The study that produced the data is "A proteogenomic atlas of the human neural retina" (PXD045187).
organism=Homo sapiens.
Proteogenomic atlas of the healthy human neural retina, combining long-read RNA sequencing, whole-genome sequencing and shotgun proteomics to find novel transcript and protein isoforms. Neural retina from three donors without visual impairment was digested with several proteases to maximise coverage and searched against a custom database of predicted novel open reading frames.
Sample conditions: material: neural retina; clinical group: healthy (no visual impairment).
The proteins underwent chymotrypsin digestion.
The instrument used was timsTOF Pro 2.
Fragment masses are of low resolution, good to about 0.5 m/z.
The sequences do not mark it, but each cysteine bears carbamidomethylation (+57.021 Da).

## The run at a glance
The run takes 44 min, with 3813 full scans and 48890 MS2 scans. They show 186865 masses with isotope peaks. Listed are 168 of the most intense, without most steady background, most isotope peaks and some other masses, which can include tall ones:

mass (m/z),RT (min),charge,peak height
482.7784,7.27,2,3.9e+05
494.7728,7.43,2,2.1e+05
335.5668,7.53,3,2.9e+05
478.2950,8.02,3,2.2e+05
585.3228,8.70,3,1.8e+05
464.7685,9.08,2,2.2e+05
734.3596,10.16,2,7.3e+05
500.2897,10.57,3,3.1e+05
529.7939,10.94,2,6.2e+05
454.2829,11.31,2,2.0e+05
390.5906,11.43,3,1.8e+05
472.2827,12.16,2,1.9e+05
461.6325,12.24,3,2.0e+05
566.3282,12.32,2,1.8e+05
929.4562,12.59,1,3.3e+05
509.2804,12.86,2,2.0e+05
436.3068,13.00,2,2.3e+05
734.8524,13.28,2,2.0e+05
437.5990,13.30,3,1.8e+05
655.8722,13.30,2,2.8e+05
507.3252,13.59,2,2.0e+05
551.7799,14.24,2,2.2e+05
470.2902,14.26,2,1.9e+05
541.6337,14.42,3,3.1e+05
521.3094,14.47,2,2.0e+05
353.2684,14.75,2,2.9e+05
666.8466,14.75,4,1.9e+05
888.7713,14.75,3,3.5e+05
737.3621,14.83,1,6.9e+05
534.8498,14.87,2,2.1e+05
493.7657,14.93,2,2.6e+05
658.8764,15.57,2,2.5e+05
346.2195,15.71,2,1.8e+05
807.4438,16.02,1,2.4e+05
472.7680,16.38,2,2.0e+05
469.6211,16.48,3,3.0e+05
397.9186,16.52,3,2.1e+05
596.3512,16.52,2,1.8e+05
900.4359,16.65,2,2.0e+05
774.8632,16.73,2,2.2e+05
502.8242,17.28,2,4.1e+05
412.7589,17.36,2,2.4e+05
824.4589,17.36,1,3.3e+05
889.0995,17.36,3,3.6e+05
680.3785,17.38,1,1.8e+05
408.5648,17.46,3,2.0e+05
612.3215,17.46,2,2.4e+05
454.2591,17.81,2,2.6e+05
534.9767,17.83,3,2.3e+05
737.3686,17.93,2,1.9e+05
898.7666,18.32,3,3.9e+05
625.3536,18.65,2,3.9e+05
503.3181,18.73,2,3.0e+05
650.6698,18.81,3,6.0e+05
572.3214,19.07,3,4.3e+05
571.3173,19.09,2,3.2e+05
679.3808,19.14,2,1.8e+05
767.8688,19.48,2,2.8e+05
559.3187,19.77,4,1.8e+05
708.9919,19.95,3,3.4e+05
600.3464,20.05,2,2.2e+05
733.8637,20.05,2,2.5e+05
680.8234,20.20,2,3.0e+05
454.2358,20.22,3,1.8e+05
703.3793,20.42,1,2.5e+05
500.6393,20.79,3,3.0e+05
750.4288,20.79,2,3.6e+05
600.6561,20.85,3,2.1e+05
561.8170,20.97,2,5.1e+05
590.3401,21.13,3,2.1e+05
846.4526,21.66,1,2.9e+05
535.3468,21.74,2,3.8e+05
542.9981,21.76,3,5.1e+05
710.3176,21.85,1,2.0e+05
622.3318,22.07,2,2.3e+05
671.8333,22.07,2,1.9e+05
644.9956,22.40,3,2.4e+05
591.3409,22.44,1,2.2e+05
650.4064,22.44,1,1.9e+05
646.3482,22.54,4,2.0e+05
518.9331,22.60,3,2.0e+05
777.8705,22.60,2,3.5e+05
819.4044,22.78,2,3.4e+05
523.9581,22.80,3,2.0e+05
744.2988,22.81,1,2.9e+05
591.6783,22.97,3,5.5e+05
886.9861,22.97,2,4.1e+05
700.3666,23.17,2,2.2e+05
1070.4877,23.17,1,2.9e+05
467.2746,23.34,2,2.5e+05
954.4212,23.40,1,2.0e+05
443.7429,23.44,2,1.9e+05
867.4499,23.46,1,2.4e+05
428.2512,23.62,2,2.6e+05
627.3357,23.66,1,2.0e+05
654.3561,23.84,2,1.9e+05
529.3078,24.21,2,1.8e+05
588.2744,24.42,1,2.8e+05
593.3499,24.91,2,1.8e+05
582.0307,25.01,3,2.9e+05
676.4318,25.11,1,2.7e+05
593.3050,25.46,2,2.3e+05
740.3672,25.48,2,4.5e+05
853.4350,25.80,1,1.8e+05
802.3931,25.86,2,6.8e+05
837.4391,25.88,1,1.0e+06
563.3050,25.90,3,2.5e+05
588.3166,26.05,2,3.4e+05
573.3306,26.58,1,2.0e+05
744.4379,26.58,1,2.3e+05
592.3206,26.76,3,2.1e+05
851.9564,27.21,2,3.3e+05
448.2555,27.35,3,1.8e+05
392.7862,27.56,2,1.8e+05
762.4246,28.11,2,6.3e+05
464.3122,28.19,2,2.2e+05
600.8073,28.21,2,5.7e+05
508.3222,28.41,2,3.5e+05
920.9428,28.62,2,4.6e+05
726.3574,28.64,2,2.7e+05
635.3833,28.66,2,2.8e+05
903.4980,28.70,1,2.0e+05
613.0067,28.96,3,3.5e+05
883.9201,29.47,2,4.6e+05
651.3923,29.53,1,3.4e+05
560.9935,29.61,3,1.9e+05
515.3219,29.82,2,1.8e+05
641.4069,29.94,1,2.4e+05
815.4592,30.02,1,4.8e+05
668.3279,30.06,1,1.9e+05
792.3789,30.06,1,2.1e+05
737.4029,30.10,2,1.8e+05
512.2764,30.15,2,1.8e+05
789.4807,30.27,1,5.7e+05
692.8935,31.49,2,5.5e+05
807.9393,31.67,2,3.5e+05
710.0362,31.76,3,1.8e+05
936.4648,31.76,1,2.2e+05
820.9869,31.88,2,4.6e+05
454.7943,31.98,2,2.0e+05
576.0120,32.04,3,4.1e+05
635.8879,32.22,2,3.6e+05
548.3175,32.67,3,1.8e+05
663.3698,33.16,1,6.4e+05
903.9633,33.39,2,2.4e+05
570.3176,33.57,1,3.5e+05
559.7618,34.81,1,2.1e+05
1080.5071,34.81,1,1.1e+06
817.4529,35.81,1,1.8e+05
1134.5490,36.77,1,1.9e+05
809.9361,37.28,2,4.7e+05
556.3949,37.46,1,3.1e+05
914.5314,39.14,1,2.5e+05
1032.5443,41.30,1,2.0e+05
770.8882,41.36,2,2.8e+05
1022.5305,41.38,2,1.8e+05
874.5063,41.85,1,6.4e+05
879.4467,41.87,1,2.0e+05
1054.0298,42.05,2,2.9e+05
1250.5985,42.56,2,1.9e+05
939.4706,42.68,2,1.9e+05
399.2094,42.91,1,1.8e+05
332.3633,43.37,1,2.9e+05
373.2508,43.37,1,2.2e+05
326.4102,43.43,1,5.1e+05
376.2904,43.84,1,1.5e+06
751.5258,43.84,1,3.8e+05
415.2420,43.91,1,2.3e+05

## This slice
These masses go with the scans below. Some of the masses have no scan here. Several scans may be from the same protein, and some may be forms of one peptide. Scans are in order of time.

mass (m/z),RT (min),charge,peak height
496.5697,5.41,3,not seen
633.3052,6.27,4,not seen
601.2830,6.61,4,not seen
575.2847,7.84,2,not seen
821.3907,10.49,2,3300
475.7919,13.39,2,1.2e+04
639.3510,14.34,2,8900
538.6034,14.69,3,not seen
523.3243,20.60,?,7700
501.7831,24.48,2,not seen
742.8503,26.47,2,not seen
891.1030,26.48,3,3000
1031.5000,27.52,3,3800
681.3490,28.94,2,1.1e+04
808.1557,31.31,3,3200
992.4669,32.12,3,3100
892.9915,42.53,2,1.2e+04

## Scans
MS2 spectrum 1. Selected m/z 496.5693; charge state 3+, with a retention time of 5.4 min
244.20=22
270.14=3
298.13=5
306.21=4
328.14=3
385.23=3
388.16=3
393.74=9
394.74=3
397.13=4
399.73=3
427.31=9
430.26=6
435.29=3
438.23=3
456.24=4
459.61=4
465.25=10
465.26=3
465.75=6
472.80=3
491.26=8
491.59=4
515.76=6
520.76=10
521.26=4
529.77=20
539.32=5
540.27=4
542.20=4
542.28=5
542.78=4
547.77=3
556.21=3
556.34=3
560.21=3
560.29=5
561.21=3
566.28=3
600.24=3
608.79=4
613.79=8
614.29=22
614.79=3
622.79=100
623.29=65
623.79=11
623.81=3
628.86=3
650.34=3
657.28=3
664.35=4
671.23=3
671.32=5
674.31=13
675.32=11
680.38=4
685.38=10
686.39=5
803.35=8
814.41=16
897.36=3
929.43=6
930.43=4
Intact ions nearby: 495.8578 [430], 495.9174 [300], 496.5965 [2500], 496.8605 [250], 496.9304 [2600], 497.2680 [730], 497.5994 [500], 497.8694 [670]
Ions assigned:
y2 +PK 244.20
y4 +AD 430.26
y6 +DE 674.31
y7 +E 803.35
y12++ 680.38
b4 427.31
b5 +E 556.34
b6 +E 685.38
b7 +E 814.41
b8 +D 929.43
b8++ 465.25
b9++ +E 529.77
b11++ +AD 622.79
y5-NH3 542.28
b5-NH3 539.32
b9-H2O++ 520.76
b6 isotope 686.39
b8 isotope 930.43
Peptide call: KRAAEEEDEADPK
Confidence: 99%

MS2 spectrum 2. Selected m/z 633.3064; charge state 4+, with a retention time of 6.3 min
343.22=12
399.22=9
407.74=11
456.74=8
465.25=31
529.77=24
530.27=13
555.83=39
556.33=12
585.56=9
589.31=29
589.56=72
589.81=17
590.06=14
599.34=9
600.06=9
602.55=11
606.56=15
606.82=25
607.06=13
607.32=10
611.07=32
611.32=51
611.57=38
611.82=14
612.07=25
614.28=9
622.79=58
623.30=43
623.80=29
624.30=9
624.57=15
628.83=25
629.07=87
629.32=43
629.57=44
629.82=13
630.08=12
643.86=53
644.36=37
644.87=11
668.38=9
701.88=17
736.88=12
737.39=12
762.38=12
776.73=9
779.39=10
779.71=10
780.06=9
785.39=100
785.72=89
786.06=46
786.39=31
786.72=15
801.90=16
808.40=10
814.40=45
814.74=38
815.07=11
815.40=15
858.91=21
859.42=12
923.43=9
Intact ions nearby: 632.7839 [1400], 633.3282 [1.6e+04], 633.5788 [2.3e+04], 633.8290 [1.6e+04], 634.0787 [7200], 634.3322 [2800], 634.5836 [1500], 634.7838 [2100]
Against scan 1, this peptide measures about 1042.51 Da heavier. Shared peaks include scan 1's b5, b7, b8++, b9++ and b11++.
Ions assigned:
y12++ 643.86
y14++ +AD 736.88
y16++ +DE 858.91
y17++ +E 923.43
b5 556.33
b6++ +E 343.22
b7 +E 814.40
b7++ 407.74
b8++ +D 465.25
b9++ +E 529.77
b11++ +AD 622.79
b21+++ 785.72
b6-NH3 668.38
precursor-H2O++++ 629.07
Peptide call: KRAAEEEDEADPKRQKTENGASA
Confidence: 90%

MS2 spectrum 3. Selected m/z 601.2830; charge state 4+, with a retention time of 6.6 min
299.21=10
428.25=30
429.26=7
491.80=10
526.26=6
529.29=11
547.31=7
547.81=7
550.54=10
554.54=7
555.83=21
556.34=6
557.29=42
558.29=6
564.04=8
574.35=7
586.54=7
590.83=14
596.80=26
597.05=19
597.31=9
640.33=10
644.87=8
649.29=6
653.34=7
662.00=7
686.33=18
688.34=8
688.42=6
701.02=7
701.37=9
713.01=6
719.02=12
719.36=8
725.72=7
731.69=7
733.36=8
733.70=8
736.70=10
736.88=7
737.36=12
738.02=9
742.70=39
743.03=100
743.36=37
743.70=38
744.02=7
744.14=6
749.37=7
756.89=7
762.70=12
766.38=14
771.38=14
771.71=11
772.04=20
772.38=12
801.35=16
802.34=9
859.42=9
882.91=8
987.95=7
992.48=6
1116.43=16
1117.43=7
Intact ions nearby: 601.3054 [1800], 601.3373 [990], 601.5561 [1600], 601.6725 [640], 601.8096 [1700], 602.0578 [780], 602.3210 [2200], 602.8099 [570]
Against scan 2, this peptide measures about 128.09 Da lighter. Recurring here: that scan's y14++. Moved by the same mass, divided by the ion's charge: scan 2's b5 to 428.25 (b4 here), b7 to 686.33 (b6 here), b21+++ to 743.03 (b20+++ here).
Ions assigned:
y7 649.29
y13++ 701.37
y14++ +A 736.88
y14+++ 491.80
y18++ 987.95
b3 +RAA 299.21
b4 +E 428.25
b5 +E 557.29
b6 +E 686.33
b7 +D 801.35
b10 +EAD 1116.43
b17++ 992.48
b19+++ +NG 719.36
b20+++ +A 743.03
b21+++ +S 772.04
a5 529.29
precursor-H2O++++ 596.80
b4 isotope 429.26
b5 isotope 558.29
b7 isotope 802.34
b10 isotope 1117.43
Peptide call: RAAEEEDEADPKRQKTENGASA
Confidence: 99%

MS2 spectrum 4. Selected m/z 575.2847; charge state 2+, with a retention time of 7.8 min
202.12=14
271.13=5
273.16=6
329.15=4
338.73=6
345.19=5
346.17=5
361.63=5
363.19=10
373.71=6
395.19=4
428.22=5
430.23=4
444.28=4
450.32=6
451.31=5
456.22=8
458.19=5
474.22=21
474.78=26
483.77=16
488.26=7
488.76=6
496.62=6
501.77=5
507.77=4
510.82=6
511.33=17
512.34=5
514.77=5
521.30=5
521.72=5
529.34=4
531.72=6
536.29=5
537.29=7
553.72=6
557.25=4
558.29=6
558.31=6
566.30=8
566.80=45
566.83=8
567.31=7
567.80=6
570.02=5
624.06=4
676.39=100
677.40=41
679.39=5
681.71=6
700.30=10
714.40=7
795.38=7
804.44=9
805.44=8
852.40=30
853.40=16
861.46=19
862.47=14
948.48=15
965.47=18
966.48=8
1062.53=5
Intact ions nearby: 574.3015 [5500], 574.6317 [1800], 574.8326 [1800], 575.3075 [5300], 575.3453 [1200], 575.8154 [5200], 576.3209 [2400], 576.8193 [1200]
Ions assigned:
y3 +RKF 450.32
y5 +PE 676.39
y5++ 338.73
y6 +Q 804.44
y7 +G 861.46
y8 +S 948.48
y8++ 474.78
y9 +N 1062.53
b2 +SN 202.12
b4 +SG 346.17
b5 +Q 474.22
b7 +PE 700.30
b3-H2O 271.13
b4-NH3 329.15
b5-H2O 456.22
precursor-H2O++ 566.30
y5 isotope 677.40
y7 isotope 862.47
Peptide call: SNSGQPERKF
Confidence: 99%

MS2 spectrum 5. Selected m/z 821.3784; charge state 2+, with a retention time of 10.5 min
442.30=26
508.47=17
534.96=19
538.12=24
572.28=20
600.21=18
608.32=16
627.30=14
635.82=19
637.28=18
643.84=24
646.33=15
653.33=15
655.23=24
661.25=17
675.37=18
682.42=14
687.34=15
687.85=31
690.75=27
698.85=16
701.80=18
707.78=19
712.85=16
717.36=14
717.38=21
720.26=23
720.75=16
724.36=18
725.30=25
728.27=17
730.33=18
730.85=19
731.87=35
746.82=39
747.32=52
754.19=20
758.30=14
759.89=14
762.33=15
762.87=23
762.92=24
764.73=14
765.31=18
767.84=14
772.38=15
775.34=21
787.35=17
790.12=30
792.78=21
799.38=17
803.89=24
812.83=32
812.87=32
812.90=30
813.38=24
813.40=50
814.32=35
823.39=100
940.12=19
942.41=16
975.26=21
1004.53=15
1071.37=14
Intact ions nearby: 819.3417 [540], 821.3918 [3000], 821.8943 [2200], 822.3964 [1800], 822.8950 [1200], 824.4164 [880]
Ions assigned:
y9 814.32
y10 +K 942.41
y11 +E 1071.37
b4 442.30
b6-H2O 682.42
precursor-H2O++ 812.83
Peptide call: KAEIEEKGSDGAASSY
Confidence: 99%

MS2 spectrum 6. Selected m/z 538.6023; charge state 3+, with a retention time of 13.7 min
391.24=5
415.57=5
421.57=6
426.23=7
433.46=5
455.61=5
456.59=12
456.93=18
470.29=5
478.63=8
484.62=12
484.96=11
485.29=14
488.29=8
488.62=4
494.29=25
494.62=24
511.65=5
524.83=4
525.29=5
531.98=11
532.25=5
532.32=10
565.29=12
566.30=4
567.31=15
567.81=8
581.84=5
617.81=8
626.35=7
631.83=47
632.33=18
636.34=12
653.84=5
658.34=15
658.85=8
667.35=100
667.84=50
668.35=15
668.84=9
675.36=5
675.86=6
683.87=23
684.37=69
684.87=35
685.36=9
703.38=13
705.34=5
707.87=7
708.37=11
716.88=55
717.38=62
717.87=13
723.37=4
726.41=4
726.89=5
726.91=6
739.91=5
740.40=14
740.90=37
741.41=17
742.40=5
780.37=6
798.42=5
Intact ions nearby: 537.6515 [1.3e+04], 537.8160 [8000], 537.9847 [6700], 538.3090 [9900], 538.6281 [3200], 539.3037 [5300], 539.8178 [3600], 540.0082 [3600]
Ions assigned:
b6 565.29
b7 +A 636.34
b8 +S 723.37
b9 +G 780.37
b12++ +KPQ 567.31
b13++ +E 631.83
b14++ +A 667.35
b15++ +V 716.88
b6 isotope 566.30
Peptide call: VHGGVDASGKPQEAVY
Confidence: 99%

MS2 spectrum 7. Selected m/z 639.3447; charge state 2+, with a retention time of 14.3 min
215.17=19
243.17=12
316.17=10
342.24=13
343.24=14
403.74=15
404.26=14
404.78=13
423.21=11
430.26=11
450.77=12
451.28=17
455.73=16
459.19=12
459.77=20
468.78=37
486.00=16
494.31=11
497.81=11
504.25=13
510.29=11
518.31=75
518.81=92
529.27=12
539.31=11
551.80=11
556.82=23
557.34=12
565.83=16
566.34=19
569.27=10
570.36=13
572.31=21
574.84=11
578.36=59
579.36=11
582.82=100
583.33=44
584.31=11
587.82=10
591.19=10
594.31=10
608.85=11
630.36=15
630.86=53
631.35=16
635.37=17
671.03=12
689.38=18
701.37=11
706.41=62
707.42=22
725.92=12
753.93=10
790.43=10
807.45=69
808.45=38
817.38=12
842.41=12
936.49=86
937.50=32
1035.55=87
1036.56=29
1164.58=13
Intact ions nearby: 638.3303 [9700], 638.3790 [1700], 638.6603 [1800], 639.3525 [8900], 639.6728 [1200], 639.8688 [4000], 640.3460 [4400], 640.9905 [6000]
Ions assigned:
y4 578.36
y5 +Q 706.41
y6 +T 807.45
y6++ 404.26
y7 +E 936.49
y7++ 468.78
y8 +V 1035.55
y8++ 518.31
y9 +E 1164.58
y9++ 582.82
b2 +IE 243.17
b3 +V 342.24
b5 +ET 572.31
y5-NH3 689.38
y6-NH3 790.43
a2 215.17
precursor-H2O++ 630.36
y4 isotope 579.36
y5 isotope 707.42
y6 isotope 808.45
y7 isotope 937.50
y8 isotope 1036.56
Peptide call: IEVETQKQRF
Confidence: 99%

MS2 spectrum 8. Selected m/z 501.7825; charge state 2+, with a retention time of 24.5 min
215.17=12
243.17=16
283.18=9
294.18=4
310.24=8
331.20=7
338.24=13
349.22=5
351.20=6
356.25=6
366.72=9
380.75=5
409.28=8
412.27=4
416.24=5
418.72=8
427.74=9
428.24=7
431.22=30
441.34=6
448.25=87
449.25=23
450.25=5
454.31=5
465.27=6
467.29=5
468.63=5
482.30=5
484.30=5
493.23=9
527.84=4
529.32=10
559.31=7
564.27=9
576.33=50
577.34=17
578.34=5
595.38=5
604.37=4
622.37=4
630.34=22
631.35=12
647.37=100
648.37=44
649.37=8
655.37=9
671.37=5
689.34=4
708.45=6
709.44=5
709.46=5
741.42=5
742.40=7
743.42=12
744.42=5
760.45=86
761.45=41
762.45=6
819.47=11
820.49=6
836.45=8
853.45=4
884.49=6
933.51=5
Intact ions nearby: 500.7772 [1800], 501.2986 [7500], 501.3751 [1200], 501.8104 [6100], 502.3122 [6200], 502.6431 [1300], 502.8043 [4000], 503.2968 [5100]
Ions assigned:
y2 +QF 294.18
y3 +G 351.20
y4 +P 448.25
y5 +K 576.33
y6 +A 647.37
y7 +L 760.45
y7++ 380.75
b2 +EL 243.17
b3 +L 356.25
b7 709.44
y4-NH3 431.22
y5-NH3 559.31
y6-NH3 630.34
y7-H2O 742.40
y7-NH3 743.42
b3-H2O 338.24
b4-H2O 409.28
b8-H2O 819.47
a2 215.17
y4 isotope 449.25
y5 isotope 577.34
y6-NH3 isotope 631.35
y6 isotope 648.37
y7-NH3 isotope 744.42
y7 isotope 761.45
Peptide call: ELLAKPGQF
Confidence: 99%

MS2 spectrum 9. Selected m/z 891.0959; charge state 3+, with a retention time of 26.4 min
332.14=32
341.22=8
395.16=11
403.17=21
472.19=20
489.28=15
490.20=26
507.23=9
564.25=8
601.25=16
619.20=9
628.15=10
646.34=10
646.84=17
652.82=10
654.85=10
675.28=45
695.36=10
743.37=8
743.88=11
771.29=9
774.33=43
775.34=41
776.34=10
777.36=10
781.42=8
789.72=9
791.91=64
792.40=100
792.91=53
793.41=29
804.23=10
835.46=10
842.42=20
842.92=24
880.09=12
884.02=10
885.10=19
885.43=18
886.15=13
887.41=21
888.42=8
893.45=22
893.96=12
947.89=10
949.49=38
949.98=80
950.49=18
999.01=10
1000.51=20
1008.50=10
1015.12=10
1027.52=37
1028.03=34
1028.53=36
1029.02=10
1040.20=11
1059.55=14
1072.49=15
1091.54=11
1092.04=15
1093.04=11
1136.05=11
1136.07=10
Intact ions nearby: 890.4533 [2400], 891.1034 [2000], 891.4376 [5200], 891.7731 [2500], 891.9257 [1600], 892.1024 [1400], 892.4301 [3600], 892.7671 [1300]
Ions assigned:
y10++ 646.34
y12++ +PP 743.37
y13++ +P 791.91
y14++ +T 842.42
y16++ +IT 949.98
y17++ +V 999.01
y18++ +G 1027.52
y19++ +Q 1092.04
b3 +(ac)-SSD 332.14
b4 +A 403.17
b5 +S 490.20
b7 +QG 675.28
b8 +V 774.33
b9 +I 887.41
b5-H2O 472.19
b6-NH3 601.25
b11-NH3 1072.49
precursor-H2O+++ 885.43
b9 isotope 888.42
Peptide call: (ac)-SSDASQGVITTPPPPSMPHKERYF
Confidence: 99%

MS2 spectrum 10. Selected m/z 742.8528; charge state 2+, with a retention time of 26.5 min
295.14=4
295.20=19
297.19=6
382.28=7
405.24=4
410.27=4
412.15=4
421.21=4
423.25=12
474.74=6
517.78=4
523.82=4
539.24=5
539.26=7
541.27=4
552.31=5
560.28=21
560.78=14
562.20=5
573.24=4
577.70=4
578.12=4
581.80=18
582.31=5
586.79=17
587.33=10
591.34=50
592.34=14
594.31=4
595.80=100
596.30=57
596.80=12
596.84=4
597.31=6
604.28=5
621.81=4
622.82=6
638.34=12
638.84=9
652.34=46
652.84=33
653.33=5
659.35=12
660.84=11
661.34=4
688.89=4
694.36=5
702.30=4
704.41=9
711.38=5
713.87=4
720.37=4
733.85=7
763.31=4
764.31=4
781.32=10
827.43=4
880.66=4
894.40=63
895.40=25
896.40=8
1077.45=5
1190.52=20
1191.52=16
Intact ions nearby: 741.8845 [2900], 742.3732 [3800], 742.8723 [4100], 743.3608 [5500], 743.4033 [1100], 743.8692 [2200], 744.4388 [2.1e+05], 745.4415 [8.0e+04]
Ions assigned:
y2 +LY 295.20
y4 +GA 423.25
y6 +PA 591.34
y7 +L 704.41
b7 652.34
b8 +E 781.32
b9 +L 894.40
b12++ +PAG 560.28
b13 +A 1190.52
b13++ 595.80
y4-H2O 405.24
y6-H2O 573.24
b8-H2O 763.31
precursor-H2O++ 733.85
y6 isotope 592.34
b9 isotope 895.40
b13 isotope 1191.52
Peptide call: SHEGPGSELPAGALY
Confidence: 90%

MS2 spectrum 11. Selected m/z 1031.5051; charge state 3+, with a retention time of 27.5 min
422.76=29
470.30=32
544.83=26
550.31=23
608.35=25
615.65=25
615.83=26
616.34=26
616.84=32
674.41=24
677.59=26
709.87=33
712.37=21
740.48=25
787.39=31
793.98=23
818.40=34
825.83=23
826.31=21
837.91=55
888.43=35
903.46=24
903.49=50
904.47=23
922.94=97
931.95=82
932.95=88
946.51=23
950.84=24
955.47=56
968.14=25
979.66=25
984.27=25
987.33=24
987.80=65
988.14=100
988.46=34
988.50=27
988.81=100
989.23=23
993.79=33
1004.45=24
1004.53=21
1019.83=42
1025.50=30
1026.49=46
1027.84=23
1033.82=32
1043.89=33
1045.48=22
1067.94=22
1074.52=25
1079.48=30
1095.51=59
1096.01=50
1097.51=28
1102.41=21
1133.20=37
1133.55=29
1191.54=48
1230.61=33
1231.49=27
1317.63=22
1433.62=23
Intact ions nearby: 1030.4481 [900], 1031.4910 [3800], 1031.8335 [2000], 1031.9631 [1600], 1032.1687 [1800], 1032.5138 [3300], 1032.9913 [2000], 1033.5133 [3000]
Ions assigned:
y9 903.49
y10 +T 1004.45
y11 +E 1133.55
y12 +P 1230.61
y12++ 615.83
y13 +S 1317.63
y14++ +T 709.87
y23++ 1191.54
b6 712.37
b8++ +QV 470.30
b10++ +FE 608.35
b14++ 787.39
b15++ +T 837.91
b16++ +T 888.43
b17++ +S 931.95
b19++ +PE 1045.48
b20++ +T 1095.51
b28+++ 988.14
y7-NH3 674.41
precursor-H2O+++ 1025.50
y9 isotope 904.47
y12 isotope 1231.49
Peptide call: VRQSQIQVFEDGADTTSPETPDSSASKVL
Confidence: 90%

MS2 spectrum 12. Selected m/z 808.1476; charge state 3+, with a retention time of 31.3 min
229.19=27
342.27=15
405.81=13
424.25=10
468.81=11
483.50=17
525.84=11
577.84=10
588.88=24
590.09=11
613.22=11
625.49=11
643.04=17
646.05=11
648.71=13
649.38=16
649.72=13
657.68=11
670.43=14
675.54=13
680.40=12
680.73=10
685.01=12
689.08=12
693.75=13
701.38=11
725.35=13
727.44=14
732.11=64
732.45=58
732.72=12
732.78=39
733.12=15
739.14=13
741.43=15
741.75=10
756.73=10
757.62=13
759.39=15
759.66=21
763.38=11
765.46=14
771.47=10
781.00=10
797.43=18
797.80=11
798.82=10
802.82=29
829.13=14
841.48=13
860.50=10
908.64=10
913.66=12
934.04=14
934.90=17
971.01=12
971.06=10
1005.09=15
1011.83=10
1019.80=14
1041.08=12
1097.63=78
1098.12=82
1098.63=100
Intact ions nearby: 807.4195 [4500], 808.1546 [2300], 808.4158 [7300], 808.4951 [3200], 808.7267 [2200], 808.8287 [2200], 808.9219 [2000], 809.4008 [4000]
Ions assigned:
y2 +PL 229.19
y3 +I 342.27
y7 741.43
y12++ 588.88
y20++ 1005.09
b10++ 525.84
b13++ +PVI 680.40
b17++ 841.48
b19++ +GK 934.04
b21++ +TI 1041.08
b22++ +I 1098.12
b22+++ 732.11
Peptide call: KGLDPARVNVPVIGGHAGKTIIPL
Confidence: 90%

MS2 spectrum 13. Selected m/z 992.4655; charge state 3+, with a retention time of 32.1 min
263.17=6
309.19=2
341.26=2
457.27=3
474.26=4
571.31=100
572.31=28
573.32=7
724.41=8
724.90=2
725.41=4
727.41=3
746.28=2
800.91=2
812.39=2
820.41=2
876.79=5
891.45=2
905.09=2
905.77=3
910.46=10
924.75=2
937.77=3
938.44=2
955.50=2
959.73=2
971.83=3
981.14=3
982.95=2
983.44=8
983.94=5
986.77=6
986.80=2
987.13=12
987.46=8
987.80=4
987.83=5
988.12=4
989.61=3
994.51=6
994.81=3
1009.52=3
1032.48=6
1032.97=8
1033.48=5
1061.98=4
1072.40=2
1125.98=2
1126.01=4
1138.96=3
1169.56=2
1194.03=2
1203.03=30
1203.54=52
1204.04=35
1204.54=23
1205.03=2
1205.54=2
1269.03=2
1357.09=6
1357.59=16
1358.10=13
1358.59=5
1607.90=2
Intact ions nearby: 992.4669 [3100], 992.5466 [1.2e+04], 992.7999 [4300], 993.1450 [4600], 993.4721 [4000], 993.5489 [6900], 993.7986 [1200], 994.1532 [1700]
Ions assigned:
y2 +PF 263.17
y4 +PN 474.26
y5 +P 571.31
b4 341.26
b15++ 800.91
b23++ 1203.54
b26++ +PPN 1357.09
y4-NH3 457.27
y5 isotope 572.31
Peptide call: AGIVVDKPPSTMQFEDDDHGPPAPPNPF
Confidence: 90%

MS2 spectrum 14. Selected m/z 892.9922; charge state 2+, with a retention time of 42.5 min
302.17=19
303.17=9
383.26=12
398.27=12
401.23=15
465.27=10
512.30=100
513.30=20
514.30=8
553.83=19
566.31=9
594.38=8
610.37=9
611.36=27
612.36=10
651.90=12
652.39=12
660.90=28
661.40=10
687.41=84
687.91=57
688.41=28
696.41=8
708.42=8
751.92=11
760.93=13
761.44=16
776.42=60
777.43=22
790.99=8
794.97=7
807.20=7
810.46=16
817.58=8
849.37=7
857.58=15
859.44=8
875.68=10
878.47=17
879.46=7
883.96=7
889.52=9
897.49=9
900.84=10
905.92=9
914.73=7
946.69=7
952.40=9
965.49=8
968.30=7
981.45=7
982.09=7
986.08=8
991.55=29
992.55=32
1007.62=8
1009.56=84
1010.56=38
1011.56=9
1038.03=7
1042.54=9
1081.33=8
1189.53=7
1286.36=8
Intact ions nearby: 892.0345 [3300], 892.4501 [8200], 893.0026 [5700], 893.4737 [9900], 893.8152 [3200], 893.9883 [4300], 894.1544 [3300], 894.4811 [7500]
Ions assigned:
y4 465.27
y5 +T 566.31
y7 +PI 776.42
y8 +I 889.52
b4 398.27
b6 +PV 594.38
b7 +N 708.42
b10 +STI 1009.56
y6-H2O 661.40
b9-H2O 878.47
b10-H2O 991.55
b10-NH3 992.55
a10 981.45
precursor-H2O++ 883.96
b10 isotope 1010.56
Peptide call: VIANPVNSTIPITAEVF
Confidence: 99%

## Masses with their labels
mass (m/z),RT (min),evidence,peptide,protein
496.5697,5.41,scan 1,KRAAEEEDEADPK,PTMS
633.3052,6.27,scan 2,KRAAEEEDEADPKRQKTENGASA,PTMS
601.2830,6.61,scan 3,RAAEEEDEADPKRQKTENGASA,PTMS
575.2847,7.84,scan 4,SNSGQPERKF,G3BP2
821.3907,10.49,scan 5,KAEIEEKGSDGAASSY,DCTN1
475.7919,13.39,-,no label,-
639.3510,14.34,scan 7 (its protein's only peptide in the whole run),IEVETQKQRF,TIMM8A (rests on one peptide)
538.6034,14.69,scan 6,VHGGVDASGKPQEAVY,G3BP2
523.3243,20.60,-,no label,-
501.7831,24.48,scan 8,ELLAKPGQF,PGD
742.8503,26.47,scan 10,SHEGPGSELPAGALY,DCTN1
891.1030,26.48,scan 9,(ac)-SSDASQGVITTPPPPSMPHKERYF,ADD3
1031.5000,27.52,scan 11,VRQSQIQVFEDGADTTSPETPDSSASKVL,DCTN1
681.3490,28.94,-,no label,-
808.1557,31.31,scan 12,KGLDPARVNVPVIGGHAGKTIIPL,MDH2
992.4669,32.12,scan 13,AGIVVDKPPSTMQFEDDDHGPPAPPNPF,ADD3
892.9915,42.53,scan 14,VIANPVNSTIPITAEVF,MDH2

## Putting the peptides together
- Scans 1, 2 and 3: 3 peptides of Parathymosin (PTMS, P20962). These scans cover residues 80-102 of its 102 residues.
- Scans 4 and 6: 2 peptides of Ras GTPase-activating protein-binding protein 2 (G3BP2, Q9UN86). These scans cover residues 41-56 and 99-108 of its 482 residues.
- Scans 5, 10 and 11: 3 peptides of Dynactin subunit 1 (DCTN1, Q14203). These scans cover residues 89-117, 343-358 and 1135-1149 of its 1278 residues.
- Scans 9 and 13: 2 peptides of Gamma-adducin (ADD3, Q9UEY8). These scans cover residues 2-25 and 527-554 of its 706 residues.
- Scans 12 and 14: 2 peptides of Malate dehydrogenase, mitochondrial (MDH2, P40926). These scans cover residues 139-155 and 185-208 of its 338 residues.